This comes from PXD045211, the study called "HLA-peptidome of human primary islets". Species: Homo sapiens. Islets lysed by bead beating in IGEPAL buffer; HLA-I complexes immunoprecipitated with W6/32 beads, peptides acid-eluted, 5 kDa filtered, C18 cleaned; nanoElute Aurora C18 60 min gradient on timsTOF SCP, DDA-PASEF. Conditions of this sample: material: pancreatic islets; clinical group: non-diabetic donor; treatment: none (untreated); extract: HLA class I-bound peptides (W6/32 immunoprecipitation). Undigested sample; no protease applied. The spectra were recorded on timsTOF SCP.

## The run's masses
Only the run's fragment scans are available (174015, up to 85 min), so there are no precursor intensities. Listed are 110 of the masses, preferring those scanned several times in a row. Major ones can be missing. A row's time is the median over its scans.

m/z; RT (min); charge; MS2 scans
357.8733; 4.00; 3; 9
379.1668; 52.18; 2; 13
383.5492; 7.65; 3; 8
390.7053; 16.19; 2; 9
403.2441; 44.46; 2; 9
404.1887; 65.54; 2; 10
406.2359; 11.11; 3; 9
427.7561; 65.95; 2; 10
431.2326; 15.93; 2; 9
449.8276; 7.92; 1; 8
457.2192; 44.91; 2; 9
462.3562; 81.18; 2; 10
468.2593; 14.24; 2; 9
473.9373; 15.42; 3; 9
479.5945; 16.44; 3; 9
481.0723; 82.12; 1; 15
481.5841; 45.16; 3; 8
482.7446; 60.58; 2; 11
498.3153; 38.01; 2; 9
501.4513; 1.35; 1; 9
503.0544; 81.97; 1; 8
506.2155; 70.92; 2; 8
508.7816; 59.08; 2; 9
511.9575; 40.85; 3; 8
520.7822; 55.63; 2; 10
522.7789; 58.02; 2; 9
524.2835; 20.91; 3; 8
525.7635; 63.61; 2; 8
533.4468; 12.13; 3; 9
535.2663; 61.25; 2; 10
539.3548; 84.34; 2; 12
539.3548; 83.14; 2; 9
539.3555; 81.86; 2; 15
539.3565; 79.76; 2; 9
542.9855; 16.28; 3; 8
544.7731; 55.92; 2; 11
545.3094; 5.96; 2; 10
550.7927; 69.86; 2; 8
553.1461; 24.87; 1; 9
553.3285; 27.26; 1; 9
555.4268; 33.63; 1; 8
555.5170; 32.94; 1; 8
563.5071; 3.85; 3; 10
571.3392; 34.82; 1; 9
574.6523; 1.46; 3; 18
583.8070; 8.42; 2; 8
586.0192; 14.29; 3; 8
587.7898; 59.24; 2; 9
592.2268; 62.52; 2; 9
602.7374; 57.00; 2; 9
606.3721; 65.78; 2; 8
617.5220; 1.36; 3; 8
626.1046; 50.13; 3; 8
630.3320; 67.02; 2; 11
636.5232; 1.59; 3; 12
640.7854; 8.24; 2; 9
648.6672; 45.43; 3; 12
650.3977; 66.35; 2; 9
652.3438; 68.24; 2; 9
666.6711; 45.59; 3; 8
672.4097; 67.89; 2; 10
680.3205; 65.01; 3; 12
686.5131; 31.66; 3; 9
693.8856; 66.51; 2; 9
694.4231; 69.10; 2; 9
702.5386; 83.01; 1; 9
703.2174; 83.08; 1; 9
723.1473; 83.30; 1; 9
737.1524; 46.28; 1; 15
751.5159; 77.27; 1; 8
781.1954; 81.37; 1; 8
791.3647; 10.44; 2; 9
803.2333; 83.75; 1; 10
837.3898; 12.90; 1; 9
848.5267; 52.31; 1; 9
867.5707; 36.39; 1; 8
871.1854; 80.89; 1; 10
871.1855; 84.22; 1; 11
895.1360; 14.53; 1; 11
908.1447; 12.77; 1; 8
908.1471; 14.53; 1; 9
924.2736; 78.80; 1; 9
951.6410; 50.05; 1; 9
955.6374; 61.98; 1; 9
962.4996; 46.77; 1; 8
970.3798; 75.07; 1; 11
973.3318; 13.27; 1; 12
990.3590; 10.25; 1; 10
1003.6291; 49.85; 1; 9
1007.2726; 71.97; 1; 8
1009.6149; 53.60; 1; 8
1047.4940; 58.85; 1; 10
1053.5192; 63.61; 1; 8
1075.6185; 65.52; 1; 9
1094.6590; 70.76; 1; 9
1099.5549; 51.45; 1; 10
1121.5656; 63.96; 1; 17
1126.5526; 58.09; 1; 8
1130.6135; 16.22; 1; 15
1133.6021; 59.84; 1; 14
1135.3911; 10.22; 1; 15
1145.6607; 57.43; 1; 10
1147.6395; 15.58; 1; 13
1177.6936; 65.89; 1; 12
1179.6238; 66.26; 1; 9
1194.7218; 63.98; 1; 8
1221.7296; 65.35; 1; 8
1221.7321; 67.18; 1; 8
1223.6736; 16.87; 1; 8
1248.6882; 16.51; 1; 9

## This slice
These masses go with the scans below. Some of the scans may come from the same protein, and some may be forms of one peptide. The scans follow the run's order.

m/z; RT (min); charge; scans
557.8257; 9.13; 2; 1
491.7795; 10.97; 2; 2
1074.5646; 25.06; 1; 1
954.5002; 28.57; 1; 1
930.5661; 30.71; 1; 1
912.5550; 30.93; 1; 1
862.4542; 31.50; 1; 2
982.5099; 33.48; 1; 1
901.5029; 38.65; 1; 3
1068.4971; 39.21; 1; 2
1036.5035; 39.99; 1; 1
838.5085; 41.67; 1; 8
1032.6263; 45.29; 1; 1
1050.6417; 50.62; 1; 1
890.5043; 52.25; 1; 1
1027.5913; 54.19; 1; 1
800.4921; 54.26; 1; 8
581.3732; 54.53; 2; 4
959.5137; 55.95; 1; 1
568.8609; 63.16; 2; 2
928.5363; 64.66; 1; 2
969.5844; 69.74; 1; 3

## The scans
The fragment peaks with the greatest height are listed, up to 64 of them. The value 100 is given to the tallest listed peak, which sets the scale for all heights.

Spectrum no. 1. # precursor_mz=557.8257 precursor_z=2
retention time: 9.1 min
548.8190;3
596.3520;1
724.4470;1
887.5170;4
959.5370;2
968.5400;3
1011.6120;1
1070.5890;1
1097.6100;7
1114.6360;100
Assignment: NIYKNVVHK
Chance of being right: 0.90
Source protein: 5'-3' exoribonuclease 2 (XRN2, Q9H0D6)
Fragment assignments:
1114.6360 → precursor+
887.5170 → y_7+
968.5400 → b_8+
548.8190 → precursor-H2O++
596.3520 → y_5+
724.4470 → y_6+

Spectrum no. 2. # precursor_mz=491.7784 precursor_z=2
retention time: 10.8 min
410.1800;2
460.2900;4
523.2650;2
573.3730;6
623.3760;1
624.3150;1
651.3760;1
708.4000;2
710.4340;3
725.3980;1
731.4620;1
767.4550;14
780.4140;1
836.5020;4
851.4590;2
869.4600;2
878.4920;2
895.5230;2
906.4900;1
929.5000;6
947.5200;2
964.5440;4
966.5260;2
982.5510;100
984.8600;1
Assignment: SQGHLTRAI
Chance of being right: 0.99
Source protein: Double-stranded RNA-specific adenosine deaminase (ADAR, P55265)
Fragment assignments:
982.5510 → precursor+
767.4550 → y_7+
573.3730 → y_5+
460.2900 → y_4+
710.4340 → y_6+
851.4590 → b_8+
878.4920 → y_8-NH3+
410.1800 → b_4+
895.5230 → y_8+
523.2650 → b_5+
780.4140 → b_7+
624.3150 → b_6+

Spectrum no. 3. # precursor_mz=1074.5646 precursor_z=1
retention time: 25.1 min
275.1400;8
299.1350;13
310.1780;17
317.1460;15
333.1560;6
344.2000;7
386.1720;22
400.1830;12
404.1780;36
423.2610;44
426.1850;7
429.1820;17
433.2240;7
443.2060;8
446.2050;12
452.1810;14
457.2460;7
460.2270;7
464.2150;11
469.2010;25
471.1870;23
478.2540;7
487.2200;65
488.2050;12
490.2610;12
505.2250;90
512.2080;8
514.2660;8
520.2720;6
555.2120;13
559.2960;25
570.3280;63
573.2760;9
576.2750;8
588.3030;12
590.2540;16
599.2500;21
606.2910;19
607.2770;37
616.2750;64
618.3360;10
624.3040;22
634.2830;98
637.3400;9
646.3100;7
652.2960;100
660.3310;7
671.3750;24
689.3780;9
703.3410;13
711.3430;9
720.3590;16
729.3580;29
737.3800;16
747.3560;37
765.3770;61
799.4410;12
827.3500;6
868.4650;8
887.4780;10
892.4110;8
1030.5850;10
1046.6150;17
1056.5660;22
Assignment: STSQTFIYK
Chance of being right: 0.99
Source protein: Lysine-specific histone demethylase 1A (KDM1A, O60341)
Fragment assignments:
652.2960 → b_6+
634.2830 → b_6-H2O+
505.2250 → b_5+
487.2200 → b_5-H2O+
570.3280 → y_4+
765.3770 → b_7+
423.2610 → y_3+
404.1780 → b_4+
671.3750 → y_5+
624.3040 → a_6+
386.1720 → b_4-H2O+
310.1780 → y_2+
737.3800 → a_7+
317.1460 → int(TSQ)
299.1350 → int(TSQ-H2O)
799.4410 → y_6+
488.2050 → b_5-NH3+
490.2610 → int(QTFI)
464.2150 → int(SQTF)
868.4650 → y_7-H2O+

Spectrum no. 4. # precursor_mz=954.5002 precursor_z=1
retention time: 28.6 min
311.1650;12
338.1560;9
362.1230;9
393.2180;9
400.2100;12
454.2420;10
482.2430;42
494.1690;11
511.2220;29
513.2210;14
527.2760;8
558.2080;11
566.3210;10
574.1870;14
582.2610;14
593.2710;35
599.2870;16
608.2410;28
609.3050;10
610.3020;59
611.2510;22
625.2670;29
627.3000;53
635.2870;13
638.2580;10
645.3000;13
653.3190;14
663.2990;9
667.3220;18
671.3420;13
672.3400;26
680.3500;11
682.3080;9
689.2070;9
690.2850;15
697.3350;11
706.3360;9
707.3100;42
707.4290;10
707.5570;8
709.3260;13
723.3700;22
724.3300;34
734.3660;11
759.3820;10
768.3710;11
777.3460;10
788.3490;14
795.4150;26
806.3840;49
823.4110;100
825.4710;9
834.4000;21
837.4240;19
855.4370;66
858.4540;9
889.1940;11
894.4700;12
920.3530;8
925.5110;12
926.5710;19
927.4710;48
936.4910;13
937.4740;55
Assignment: VPNNGQNVL
Chance of being right: 0.99
Source protein: Inositol 1,4,5-trisphosphate-gated calcium channel ITPR3 (ITPR3, Q14573)
Fragment assignments:
823.4110 → b_8+
855.4370 → y_8+
610.3020 → b_6+
937.4740 → precursor-NH3+
627.3000 → y_6-NH3+
806.3840 → b_8-NH3+
707.3100 → b_7-NH3+
482.2430 → b_5+
593.2710 → b_6-NH3+
724.3300 → b_7+
625.2670 → int(PNNGQN)
511.2220 → int(PNNGQ)
795.4150 → a_8+
936.4910 → precursor-H2O+
311.1650 → b_3+
454.2420 → a_5+
706.3360 → b_7-H2O+

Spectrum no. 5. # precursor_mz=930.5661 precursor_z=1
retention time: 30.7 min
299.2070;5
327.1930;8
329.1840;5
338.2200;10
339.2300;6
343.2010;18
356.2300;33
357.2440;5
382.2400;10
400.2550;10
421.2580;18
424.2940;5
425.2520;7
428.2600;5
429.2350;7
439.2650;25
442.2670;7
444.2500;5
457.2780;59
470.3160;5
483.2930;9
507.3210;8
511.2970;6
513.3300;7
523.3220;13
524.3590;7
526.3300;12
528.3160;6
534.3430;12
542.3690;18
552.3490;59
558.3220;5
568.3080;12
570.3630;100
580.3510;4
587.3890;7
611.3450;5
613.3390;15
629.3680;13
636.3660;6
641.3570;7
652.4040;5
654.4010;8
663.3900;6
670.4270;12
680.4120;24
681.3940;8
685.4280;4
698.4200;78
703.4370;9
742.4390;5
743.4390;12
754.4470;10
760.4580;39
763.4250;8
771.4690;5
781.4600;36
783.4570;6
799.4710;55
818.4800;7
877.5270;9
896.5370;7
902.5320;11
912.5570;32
Assignment: GLGKTLQTI
Chance of being right: 0.50
Competing matches: GLGKTIQTI (prob. 0.50)
Source protein: Helicase SRCAP (SRCAP, Q6ZRS2) (or a close relative)
Fragment assignments for the first candidate:
570.3630 → b_6+
698.4200 → b_7+
457.2780 → b_5+
552.3490 → b_6-H2O+
799.4710 → b_8+
760.4580 → y_7+
781.4600 → b_8-H2O+
356.2300 → b_4+
912.5570 → precursor-H2O+
439.2650 → b_5-H2O+
680.4120 → b_7-H2O+
343.2010 → y_3-H2O+
542.3690 → a_6+
670.4270 → a_7+
743.4390 → y_7-NH3+
338.2200 → b_4-H2O+
400.2550 → int(LGKT)
703.4370 → y_6+
681.3940 → b_7-NH3+
771.4690 → a_8+
299.2070 → int(LGK)
444.2500 → int(TLQT)
685.4280 → y_6-H2O+

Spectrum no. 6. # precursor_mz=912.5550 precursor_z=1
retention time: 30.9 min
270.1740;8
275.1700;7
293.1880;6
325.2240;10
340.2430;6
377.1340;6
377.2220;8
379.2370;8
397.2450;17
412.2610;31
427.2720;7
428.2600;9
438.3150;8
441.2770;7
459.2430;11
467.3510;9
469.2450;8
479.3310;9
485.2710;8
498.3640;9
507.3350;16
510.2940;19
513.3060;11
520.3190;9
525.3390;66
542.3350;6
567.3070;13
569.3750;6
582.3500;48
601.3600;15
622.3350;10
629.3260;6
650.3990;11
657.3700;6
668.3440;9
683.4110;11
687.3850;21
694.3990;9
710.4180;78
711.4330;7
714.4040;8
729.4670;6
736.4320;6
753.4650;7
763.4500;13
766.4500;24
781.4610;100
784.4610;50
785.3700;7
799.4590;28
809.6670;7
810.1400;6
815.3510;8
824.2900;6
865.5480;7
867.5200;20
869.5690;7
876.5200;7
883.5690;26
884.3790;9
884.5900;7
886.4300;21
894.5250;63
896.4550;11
Assignment: KPVSLGQAL
Chance of being right: 0.98
Source protein: Lysine-specific histone demethylase 1A (KDM1A, O60341)
Fragment assignments:
781.4610 → b_8+
710.4180 → b_7+
525.3390 → b_5+
894.5250 → precursor-H2O+
784.4610 → y_8+
582.3500 → b_6+
412.2610 → b_4+
766.4500 → y_8-H2O+
687.3850 → y_7+
397.2450 → int(PVSL)
507.3350 → b_5-H2O+
763.4500 → b_8-H2O+
325.2240 → b_3+
711.4330 → b_7+ isotope
753.4650 → a_8+

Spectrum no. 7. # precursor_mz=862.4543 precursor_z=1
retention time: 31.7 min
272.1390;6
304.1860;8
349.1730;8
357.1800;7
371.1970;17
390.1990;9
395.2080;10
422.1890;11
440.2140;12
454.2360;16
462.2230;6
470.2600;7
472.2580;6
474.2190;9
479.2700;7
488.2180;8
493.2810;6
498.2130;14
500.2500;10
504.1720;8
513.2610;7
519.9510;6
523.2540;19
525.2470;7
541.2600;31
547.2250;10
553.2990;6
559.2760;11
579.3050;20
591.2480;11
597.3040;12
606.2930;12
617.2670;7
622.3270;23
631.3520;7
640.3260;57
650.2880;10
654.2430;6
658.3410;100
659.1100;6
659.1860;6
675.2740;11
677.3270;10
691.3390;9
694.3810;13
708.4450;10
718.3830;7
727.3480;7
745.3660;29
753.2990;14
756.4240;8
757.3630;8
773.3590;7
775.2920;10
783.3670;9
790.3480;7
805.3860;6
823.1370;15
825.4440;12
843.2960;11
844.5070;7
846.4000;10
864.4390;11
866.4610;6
Assignment: SPVSSTVSV
Chance of being right: 0.98
Source protein: Helicase SRCAP (SRCAP, Q6ZRS2)
Fragment assignments:
658.3410 → b_7+
640.3260 → b_7-H2O+
541.2600 → b_6-H2O+
745.3660 → b_8+
579.3050 → y_6+
371.1970 → b_4+
440.2140 → b_5-H2O+
559.2760 → b_6+
304.1860 → y_3+
727.3480 → b_8-H2O+

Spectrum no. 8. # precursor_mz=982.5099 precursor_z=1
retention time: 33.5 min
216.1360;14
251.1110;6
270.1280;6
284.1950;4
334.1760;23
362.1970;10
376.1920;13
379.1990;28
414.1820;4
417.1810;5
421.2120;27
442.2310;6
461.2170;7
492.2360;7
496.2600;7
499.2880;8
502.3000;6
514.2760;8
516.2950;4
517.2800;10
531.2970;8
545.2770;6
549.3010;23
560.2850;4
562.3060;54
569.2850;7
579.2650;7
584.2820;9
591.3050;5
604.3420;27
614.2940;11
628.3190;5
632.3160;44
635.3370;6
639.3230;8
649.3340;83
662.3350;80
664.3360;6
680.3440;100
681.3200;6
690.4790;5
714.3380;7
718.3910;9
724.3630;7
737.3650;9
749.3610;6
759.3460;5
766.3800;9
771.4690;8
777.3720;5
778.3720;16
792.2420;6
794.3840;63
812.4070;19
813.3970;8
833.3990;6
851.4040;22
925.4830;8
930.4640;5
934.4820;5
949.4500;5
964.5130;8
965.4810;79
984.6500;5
Assignment: GLYSKMNGL
Chance of being right: 0.99
Source protein: Transcription factor GATA-6 (GATA6, Q92908)
Fragment assignments:
680.3440 → b_6+
649.3340 → y_6+
662.3350 → b_6-H2O+
965.4810 → precursor-NH3+
794.3840 → b_7+
562.3060 → y_5+
632.3160 → y_6-NH3+
379.1990 → int(YSK)
421.2120 → b_4+
334.1760 → b_3+
549.3010 → b_5+
851.4040 → b_8+
812.4070 → y_7+
216.1360 → int(SK)
925.4830 → y_8+
964.5130 → precursor-H2O+
531.2970 → b_5-H2O+
813.3970 → y_7+ isotope
461.2170 → int(SKMN)
833.3990 → b_8-H2O+
545.2770 → y_5-NH3+
417.1810 → y_4-NH3+
777.3720 → b_7-NH3+

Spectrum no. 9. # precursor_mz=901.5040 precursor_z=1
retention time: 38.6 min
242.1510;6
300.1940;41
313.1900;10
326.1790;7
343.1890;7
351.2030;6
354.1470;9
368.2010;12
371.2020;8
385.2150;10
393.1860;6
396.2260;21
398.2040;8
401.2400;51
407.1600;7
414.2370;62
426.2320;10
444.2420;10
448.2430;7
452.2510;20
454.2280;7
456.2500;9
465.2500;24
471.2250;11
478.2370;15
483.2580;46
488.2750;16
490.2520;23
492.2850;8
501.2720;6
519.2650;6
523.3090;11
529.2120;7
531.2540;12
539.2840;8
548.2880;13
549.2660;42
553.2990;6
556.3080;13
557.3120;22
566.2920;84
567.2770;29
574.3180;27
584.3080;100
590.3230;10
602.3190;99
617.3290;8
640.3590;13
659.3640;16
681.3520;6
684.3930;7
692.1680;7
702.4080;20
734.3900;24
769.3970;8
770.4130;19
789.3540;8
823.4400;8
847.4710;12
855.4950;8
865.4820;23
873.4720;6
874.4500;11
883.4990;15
Assignment: AQLTSTPAI
Chance of being right: 0.99
Source protein: Pre-mRNA-processing factor 40 homolog A (PRPF40A, O75400)
Fragment assignments:
584.3080 → b_6-H2O+
602.3190 → b_6+
414.2370 → b_4+
401.2400 → y_4+
483.2580 → b_5-H2O+
300.1940 → y_3+
574.3180 → a_6+
396.2260 → b_4-H2O+
702.4080 → y_7+
770.4130 → b_8+
488.2750 → y_5+
883.4990 → precursor-H2O+
313.1900 → b_3+
684.3930 → y_7-H2O+
501.2720 → b_5+
242.1510 → int(QL)

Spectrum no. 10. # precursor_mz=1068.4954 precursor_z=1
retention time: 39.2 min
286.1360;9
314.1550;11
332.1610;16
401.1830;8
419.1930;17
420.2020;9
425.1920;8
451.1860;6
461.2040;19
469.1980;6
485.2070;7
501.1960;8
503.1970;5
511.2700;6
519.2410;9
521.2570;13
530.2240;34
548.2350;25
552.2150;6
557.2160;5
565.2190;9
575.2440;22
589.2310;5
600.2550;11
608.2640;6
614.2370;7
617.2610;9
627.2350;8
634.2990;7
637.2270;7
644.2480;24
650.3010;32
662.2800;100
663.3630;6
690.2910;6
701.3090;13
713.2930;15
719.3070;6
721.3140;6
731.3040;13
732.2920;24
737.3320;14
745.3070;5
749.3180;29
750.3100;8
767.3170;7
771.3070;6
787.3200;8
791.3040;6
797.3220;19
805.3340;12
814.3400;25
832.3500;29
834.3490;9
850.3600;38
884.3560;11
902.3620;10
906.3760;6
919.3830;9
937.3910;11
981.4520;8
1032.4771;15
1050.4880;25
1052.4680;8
Assignment: SPFSENSTSL
Chance of being right: 0.99
Source protein: Inositol 1,4,5-trisphosphate-gated calcium channel ITPR3 (ITPR3, Q14573)
Fragment assignments:
662.2800 → b_6+
850.3600 → b_8+
530.2240 → b_5-H2O+
650.3010 → y_6+
749.3180 → b_7+
832.3500 → b_8-H2O+
548.2350 → b_5+
575.2440 → int(PFSEN)
461.2040 → int(PFSE)
419.1930 → b_4+
332.1610 → b_3+
737.3320 → y_7+
521.2570 → y_5+
731.3040 → b_7-H2O+
937.3910 → b_9+
919.3830 → b_9-H2O+
420.2020 → b_4+ isotope
750.3100 → b_7+ isotope
981.4520 → y_9+
721.3140 → a_7+

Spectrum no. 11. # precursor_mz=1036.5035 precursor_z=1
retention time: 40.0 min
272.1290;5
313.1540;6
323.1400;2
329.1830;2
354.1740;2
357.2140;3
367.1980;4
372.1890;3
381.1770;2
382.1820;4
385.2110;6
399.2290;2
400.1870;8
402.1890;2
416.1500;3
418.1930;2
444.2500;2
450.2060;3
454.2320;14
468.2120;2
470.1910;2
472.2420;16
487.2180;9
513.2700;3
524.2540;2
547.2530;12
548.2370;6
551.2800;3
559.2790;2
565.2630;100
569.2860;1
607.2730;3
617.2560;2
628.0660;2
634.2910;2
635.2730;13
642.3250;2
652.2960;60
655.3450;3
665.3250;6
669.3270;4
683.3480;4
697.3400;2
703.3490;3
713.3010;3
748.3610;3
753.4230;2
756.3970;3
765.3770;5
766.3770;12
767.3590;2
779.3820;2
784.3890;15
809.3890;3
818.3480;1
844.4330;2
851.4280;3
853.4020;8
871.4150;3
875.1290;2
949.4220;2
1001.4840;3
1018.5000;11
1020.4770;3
Assignment: SPSISPNTSF
Chance of being right: 0.99
Source protein: 5'-3' exoribonuclease 2 (XRN2, Q9H0D6)
Fragment assignments:
565.2630 → y_5+
652.2960 → y_6+
472.2420 → b_5+
784.3890 → b_8+
454.2320 → b_5-H2O+
635.2730 → y_6-NH3+
547.2530 → y_5-H2O+
766.3770 → b_8-H2O+
1018.5000 → precursor-H2O+
400.1870 → int(SPNT)
853.4020 → b_9-H2O+
313.1540 → int(PNT)
665.3250 → b_7-H2O+
548.2370 → y_5-NH3+
385.2110 → b_4+
765.3770 → y_7+
272.1290 → b_3+
683.3480 → b_7+
357.2140 → a_4+
748.3610 → y_7-NH3+
450.2060 → y_4-H2O+
551.2800 → b_6-H2O+
756.3970 → a_8+
871.4150 → b_9+
655.3450 → a_7+
468.2120 → y_4+
444.2500 → a_5+
354.1740 → y_3+
767.3590 → b_8-NH3+
634.2910 → y_6-H2O+
569.2860 → b_6+

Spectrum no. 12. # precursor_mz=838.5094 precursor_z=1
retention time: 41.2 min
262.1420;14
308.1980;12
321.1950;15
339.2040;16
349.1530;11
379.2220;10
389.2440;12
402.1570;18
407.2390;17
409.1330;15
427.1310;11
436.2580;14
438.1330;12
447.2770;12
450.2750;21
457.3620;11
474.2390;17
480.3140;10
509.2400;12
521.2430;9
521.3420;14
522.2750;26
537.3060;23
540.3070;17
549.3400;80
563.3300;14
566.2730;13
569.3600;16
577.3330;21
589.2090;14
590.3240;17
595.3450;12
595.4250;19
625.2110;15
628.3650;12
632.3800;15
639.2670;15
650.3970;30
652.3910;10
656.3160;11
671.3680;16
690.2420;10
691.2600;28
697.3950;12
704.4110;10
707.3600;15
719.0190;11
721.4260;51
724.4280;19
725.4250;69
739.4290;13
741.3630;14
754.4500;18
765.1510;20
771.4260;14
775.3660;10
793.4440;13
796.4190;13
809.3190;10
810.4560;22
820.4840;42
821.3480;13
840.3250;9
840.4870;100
Assignment: LPPAAVTAV
Chance of being right: 0.99
Source protein: Lethal(2) giant larvae protein homolog 1 (LLGL1, Q15334)
Fragment assignments:
549.3400 → b_6+
725.4250 → y_8+
721.4260 → b_8+
820.4840 → precursor-H2O+
650.3970 → b_7+
537.3060 → int(PPAAVT)
450.2750 → b_5+
339.2040 → int(PAAV)
632.3800 → b_7-H2O+
521.3420 → a_6+
436.2580 → int(PPAAV)
389.2440 → y_4+
628.3650 → y_7+
308.1980 → b_3+

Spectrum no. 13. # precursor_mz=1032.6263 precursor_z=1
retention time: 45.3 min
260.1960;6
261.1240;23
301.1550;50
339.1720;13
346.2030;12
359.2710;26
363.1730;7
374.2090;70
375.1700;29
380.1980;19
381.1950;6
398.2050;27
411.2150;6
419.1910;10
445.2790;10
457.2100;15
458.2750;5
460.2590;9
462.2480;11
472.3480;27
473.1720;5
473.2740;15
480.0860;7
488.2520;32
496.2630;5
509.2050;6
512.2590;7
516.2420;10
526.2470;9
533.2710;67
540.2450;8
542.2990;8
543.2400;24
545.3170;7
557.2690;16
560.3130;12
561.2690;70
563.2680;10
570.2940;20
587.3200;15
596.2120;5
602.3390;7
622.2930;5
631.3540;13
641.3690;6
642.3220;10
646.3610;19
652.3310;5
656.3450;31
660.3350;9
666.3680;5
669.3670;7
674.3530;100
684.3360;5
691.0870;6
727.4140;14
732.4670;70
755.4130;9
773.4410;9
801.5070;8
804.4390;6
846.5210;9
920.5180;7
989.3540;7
Assignment: SVNPYIVKL
Chance of being right: 0.99
Source protein: Armadillo-like helical domain-containing protein 3 (ARMH3, Q5T2E6)
Fragment assignments:
674.3530 → b_6+
374.2090 → int(PYI)
561.2690 → b_5+
732.4670 → y_6+
533.2710 → a_5+
301.1550 → b_3+
488.2520 → int(NPYI)
656.3450 → b_6-H2O+
375.1700 → int(NPY)
472.3480 → y_4+
398.2050 → b_4+
359.2710 → y_3+
543.2400 → b_5-H2O+
261.1240 → int(PY)
646.3610 → a_6+
380.1980 → b_4-H2O+
473.2740 → int(PYIV)
755.4130 → b_7-H2O+
773.4410 → b_7+
846.5210 → y_7+
260.1960 → y_2+
381.1950 → b_4-H2O+ isotope

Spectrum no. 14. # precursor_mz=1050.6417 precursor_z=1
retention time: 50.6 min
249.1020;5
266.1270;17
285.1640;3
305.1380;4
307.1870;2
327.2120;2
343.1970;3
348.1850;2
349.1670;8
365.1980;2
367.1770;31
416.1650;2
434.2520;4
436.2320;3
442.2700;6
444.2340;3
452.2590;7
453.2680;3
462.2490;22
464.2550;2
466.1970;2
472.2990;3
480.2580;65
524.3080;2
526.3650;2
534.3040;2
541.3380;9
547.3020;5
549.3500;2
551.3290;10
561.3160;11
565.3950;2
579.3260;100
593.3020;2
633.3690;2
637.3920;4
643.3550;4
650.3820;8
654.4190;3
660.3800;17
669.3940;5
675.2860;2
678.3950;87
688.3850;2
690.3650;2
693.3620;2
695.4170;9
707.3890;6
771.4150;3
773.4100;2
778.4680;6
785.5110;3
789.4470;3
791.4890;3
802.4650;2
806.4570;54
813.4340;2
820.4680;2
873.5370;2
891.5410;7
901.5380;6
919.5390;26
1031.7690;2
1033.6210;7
Assignment: HQTIVVQLL
Chance of being right: 0.99
Source protein: Inositol 1,4,5-trisphosphate-gated calcium channel ITPR3 (ITPR3, Q14573)
Fragment assignments:
579.3260 → b_5+
678.3950 → b_6+
480.2580 → b_4+
806.4570 → b_7+
367.1770 → b_3+
919.5390 → b_8+
462.2490 → b_4-H2O+
266.1270 → b_2+
660.3800 → b_6-H2O+
561.3160 → b_5-H2O+
551.3290 → a_5+
452.2590 → a_4+
1033.6210 → precursor-NH3+
891.5410 → a_8+
778.4680 → a_7+
901.5380 → b_8-H2O+
442.2700 → int(QTIV)
785.5110 → y_7+
343.1970 → int(QTI)
453.2680 → a_4+ isotope

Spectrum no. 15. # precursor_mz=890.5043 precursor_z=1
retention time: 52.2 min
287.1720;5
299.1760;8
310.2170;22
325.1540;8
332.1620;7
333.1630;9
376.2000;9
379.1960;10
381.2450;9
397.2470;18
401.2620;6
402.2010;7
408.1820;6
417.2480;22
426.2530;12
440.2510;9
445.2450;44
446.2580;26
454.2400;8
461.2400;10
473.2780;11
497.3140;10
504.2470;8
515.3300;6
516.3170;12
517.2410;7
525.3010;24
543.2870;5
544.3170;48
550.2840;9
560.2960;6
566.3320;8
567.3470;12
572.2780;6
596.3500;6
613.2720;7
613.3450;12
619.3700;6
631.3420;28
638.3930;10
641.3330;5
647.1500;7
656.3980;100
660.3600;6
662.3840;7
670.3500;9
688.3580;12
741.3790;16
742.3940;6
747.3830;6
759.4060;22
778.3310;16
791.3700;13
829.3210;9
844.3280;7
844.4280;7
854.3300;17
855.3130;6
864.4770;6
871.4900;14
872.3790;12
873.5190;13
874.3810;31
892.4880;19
Assignment: YAPLVSGAL
Chance of being right: 0.99
Source protein: Inositol 1,4,5-trisphosphate-gated calcium channel ITPR3 (ITPR3, Q14573)
Fragment assignments:
656.3980 → y_7+
544.3170 → b_5+
445.2450 → b_4+
631.3420 → b_6+
446.2580 → y_5+
525.3010 → int(PLVSGA)
759.4060 → b_8+
310.2170 → int(PLV)
417.2480 → a_4+
397.2470 → int(PLVS)
741.3790 → b_8-H2O+
613.3450 → b_6-H2O+
516.3170 → a_5+
688.3580 → b_7+
638.3930 → y_7-H2O+
670.3500 → b_7-H2O+
381.2450 → int(APLV)
332.1620 → b_3+
742.3940 → b_8-H2O+ isotope

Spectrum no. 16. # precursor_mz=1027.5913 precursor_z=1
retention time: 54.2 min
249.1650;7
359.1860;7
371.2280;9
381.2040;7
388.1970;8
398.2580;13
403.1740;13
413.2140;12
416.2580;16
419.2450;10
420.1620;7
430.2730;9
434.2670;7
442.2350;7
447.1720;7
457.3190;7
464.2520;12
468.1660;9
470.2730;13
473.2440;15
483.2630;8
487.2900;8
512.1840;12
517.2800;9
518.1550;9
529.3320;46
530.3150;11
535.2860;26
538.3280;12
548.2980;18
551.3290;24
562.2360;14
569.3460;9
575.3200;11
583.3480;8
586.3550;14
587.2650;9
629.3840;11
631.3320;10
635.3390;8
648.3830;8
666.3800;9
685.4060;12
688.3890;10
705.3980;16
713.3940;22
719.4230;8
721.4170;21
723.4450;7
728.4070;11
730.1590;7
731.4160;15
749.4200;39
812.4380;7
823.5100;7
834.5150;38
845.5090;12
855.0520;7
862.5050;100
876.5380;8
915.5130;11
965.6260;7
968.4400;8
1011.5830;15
Assignment: KSVTLGYLF
Chance of being right: 0.99
Source protein: Double-stranded RNA-specific adenosine deaminase (ADAR, P55265)
Fragment assignments:
862.5050 → b_8+
529.3320 → b_5+
749.4200 → b_7+
834.5150 → a_8+
713.3940 → y_6+
721.4170 → a_7+
416.2580 → b_4+
731.4160 → b_7-H2O+
586.3550 → b_6+
569.3460 → b_6-NH3+
371.2280 → int(VTLG)
812.4380 → y_7+
442.2350 → y_3+

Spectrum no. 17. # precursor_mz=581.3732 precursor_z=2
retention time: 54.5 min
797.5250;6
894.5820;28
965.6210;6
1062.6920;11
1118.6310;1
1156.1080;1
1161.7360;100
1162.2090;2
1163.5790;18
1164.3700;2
Assignment: VPAPPTVLRVL
Chance of being right: 0.90
Source protein: WD repeat-containing protein 13 (WDR13, Q9H1Z4)
Fragment assignments:
1161.7360 → precursor+
894.5820 → y_8+
1062.6920 → y_10+
965.6210 → y_9+
797.5250 → y_7+

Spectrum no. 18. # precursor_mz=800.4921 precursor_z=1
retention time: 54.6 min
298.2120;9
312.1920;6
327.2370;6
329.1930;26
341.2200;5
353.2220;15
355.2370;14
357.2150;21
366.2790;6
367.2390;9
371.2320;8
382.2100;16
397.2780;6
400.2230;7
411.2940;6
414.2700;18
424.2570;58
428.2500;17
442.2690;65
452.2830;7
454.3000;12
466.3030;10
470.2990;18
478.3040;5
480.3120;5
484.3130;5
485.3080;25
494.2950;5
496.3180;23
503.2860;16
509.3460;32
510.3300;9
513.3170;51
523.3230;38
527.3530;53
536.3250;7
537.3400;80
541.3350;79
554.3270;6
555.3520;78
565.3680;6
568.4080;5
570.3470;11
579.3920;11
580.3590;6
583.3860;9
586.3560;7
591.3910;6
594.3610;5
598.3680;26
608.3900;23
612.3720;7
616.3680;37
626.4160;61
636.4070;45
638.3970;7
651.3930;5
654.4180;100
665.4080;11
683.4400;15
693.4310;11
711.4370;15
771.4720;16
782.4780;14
Assignment: ALIGSLVGA
Chance of being right: 0.98
Source protein: V-set and immunoglobulin domain-containing protein 1 (VSIG1, Q86XK7)
Fragment assignments:
654.4180 → b_7+
537.3400 → b_6-H2O+
555.3520 → b_6+
442.2690 → b_5+
626.4160 → a_7+
424.2570 → b_5-H2O+
527.3530 → a_6+
636.4070 → b_7-H2O+
616.3680 → y_7+
598.3680 → y_7-H2O+
357.2150 → int(GSLV)
414.2700 → a_5+
428.2500 → y_5-H2O+
503.2860 → y_6+
683.4400 → a_8+
711.4370 → b_8+
355.2370 → b_4+
782.4780 → precursor-H2O+
693.4310 → b_8-H2O+
298.2120 → b_3+
371.2320 → int(LIGS)
327.2370 → a_4+
341.2200 → y_4-H2O+

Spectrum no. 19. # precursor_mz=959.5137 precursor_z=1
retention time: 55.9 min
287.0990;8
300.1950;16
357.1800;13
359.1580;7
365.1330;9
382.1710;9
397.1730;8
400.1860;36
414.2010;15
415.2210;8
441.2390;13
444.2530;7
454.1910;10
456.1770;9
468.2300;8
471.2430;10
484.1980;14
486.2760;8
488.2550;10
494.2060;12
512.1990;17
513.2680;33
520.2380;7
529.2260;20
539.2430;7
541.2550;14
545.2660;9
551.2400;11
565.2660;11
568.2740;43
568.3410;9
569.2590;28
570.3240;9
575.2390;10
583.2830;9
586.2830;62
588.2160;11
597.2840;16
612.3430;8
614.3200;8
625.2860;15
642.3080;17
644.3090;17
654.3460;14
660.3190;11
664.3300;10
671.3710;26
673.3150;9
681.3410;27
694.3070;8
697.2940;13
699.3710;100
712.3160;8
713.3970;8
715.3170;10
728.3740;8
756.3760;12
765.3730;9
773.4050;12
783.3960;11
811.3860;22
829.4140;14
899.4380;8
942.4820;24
Assignment: SVIDGNLEL
Chance of being right: 0.99
Source protein: Notch-regulated ankyrin repeat-containing protein (NRARP, Q7Z6K4)
Fragment assignments:
699.3710 → b_7+
586.2830 → b_6+
568.2740 → b_6-H2O+
400.1860 → int(IDGN)
569.2590 → b_6-NH3+
681.3410 → b_7-H2O+
671.3710 → a_7+
942.4820 → precursor-NH3+
811.3860 → b_8-NH3+
642.3080 → y_6-H2O+
300.1950 → b_3+
414.2010 → int(GNLE)
357.1800 → int(NLE)
773.4050 → y_7+
756.3760 → y_7-NH3+
660.3190 → y_6+
471.2430 → y_4-NH3+
287.0990 → int(DGN)
415.2210 → b_4+

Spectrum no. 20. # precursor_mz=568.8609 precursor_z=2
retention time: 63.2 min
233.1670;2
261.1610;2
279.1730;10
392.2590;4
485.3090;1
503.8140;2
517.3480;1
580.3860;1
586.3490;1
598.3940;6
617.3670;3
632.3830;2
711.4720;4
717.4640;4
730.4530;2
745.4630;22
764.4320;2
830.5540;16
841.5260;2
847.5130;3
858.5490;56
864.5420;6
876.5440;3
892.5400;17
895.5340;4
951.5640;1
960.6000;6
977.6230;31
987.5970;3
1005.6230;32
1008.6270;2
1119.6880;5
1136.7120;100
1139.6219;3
Assignment: KLKDIFLFI
Chance of being right: 0.99
Source protein: Sister chromatid cohesion protein PDS5 homolog A (PDS5A, Q29RF7)
Fragment assignments:
1136.7120 → precursor+
858.5490 → b_7+
1005.6230 → b_8+
977.6230 → a_8+
745.4630 → b_6+
830.5540 → a_7+
279.1730 → y_2+
598.3940 → b_5+
895.5340 → y_7+
392.2590 → y_3+
717.4640 → a_6+
987.5970 → b_8-H2O+
261.1610 → y_2-H2O+
841.5260 → b_7-NH3+
1008.6270 → y_8+
485.3090 → b_4+
580.3860 → b_5-H2O+

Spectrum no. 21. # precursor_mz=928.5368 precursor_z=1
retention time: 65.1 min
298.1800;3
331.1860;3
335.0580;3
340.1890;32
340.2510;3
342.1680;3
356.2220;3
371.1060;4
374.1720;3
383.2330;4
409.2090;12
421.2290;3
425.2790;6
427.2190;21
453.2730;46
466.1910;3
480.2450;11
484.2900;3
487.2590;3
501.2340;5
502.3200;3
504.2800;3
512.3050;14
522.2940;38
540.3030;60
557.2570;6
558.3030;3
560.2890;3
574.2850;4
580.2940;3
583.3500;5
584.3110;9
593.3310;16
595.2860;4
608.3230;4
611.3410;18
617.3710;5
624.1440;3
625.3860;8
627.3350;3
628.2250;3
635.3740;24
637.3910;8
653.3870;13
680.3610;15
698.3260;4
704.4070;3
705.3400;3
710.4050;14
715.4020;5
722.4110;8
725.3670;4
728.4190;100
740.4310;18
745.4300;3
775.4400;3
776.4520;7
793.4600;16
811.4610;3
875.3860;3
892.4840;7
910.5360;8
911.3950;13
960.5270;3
Assignment: SIPELLSAV
Chance of being right: 0.98
Source protein: Ubiquitin carboxyl-terminal hydrolase 24 (USP24, Q9UPU5)
Fragment assignments:
728.4190 → y_7+
540.3030 → b_5+
453.2730 → int(IPEL)
522.2940 → b_5-H2O+
340.1890 → int(IPE)
635.3740 → b_6-H2O+
427.2190 → b_4+
611.3410 → int(PELLSA)
740.4310 → b_7+
793.4600 → b_8-H2O+
512.3050 → a_5+
710.4050 → y_7-H2O+
653.3870 → b_6+
409.2090 → b_4-H2O+
722.4110 → b_7-H2O+
625.3860 → a_6+
910.5360 → precursor-H2O+
298.1800 → b_3+
811.4610 → b_8+
356.2220 → int(ELL)
502.3200 → y_5+

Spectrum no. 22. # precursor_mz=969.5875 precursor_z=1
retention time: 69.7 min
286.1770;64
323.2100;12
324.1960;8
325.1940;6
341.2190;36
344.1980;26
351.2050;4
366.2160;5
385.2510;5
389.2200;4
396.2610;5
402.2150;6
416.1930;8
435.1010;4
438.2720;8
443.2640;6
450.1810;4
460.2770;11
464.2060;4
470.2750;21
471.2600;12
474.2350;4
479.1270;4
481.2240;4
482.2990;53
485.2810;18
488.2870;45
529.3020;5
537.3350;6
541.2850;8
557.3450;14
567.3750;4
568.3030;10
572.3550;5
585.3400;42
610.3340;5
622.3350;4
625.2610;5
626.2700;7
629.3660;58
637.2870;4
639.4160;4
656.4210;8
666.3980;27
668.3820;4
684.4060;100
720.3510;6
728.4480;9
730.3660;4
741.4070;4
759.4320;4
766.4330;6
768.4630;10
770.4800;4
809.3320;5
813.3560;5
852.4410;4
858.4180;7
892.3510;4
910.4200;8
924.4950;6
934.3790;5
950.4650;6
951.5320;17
Assignment: QIVFPVPGI
Chance of being right: 0.99
Source protein: Inositol 1,4,5-trisphosphate-gated calcium channel ITPR3 (ITPR3, Q14573)
Fragment assignments:
684.4060 → b_6+
286.1770 → y_3+
629.3660 → y_6+
482.2990 → y_5+
488.2870 → b_4+
585.3400 → b_5+
341.2190 → b_3+
666.3980 → b_6-H2O+
344.1980 → int(VFP)
470.2750 → b_4-H2O+
557.3450 → a_5+
471.2600 → b_4-NH3+
656.4210 → a_6+
443.2640 → int(VFPV)
351.2050 → int(PVPG)

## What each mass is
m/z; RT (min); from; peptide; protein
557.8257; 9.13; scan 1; NIYKNVVHK; XRN2
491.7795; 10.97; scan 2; SQGHLTRAI; ADAR
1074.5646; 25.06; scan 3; STSQTFIYK; KDM1A
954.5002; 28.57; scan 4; VPNNGQNVL; ITPR3
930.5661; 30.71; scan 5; GLGKTLQTI (I or L uncertain); SRCAP (or a close relative)
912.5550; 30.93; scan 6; KPVSLGQAL; KDM1A
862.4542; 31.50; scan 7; SPVSSTVSV; SRCAP
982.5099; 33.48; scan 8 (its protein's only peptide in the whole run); GLYSKMNGL; GATA6 (rests on one peptide)
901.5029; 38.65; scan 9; AQLTSTPAI; PRPF40A
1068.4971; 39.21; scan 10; SPFSENSTSL; ITPR3
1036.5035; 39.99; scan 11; SPSISPNTSF; XRN2
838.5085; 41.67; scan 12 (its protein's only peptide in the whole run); LPPAAVTAV; LLGL1 (rests on one peptide)
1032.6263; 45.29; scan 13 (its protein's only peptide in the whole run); SVNPYIVKL; ARMH3 (rests on one peptide)
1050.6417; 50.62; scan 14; HQTIVVQLL; ITPR3
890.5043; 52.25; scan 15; YAPLVSGAL; ITPR3
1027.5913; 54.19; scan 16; KSVTLGYLF; ADAR
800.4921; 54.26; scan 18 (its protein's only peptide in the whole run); ALIGSLVGA; VSIG1 (rests on one peptide)
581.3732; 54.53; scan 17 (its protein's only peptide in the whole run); VPAPPTVLRVL; WDR13 (rests on one peptide)
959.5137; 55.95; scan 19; SVIDGNLEL; NRARP
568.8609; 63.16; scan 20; KLKDIFLFI; PDS5A
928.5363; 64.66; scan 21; SIPELLSAV; USP24
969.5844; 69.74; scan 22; QIVFPVPGI; ITPR3

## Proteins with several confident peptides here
- Scans 1 and 11: 2 peptides of 5'-3' exoribonuclease 2 (XRN2, Q9H0D6). These scans cover residues 365-373 and 471-480 of its 950 residues.
- Scans 2 and 16: 2 peptides of Double-stranded RNA-specific adenosine deaminase (ADAR, P55265). These scans cover residues 1063-1080 of its 1226 residues.
- Scans 3 and 6: 2 peptides of Lysine-specific histone demethylase 1A (KDM1A, O60341). These scans cover residues 404-412 and 609-617 of its 852 residues.
- Scans 4, 10, 14, 15 and 22: 5 peptides of Inositol 1,4,5-trisphosphate-gated calcium channel ITPR3 (ITPR3, Q14573). These scans cover residues 486-494, 1067-1075, 1482-1491, 1494-1502 and 2135-2143 of its 2671 residues.
- Scans 5 and 7: 2 peptides of Helicase SRCAP (SRCAP, Q6ZRS2). These scans cover residues 646-654 and 1425-1433 of its 3230 residues. 1 of the peptides could also come from a close relative.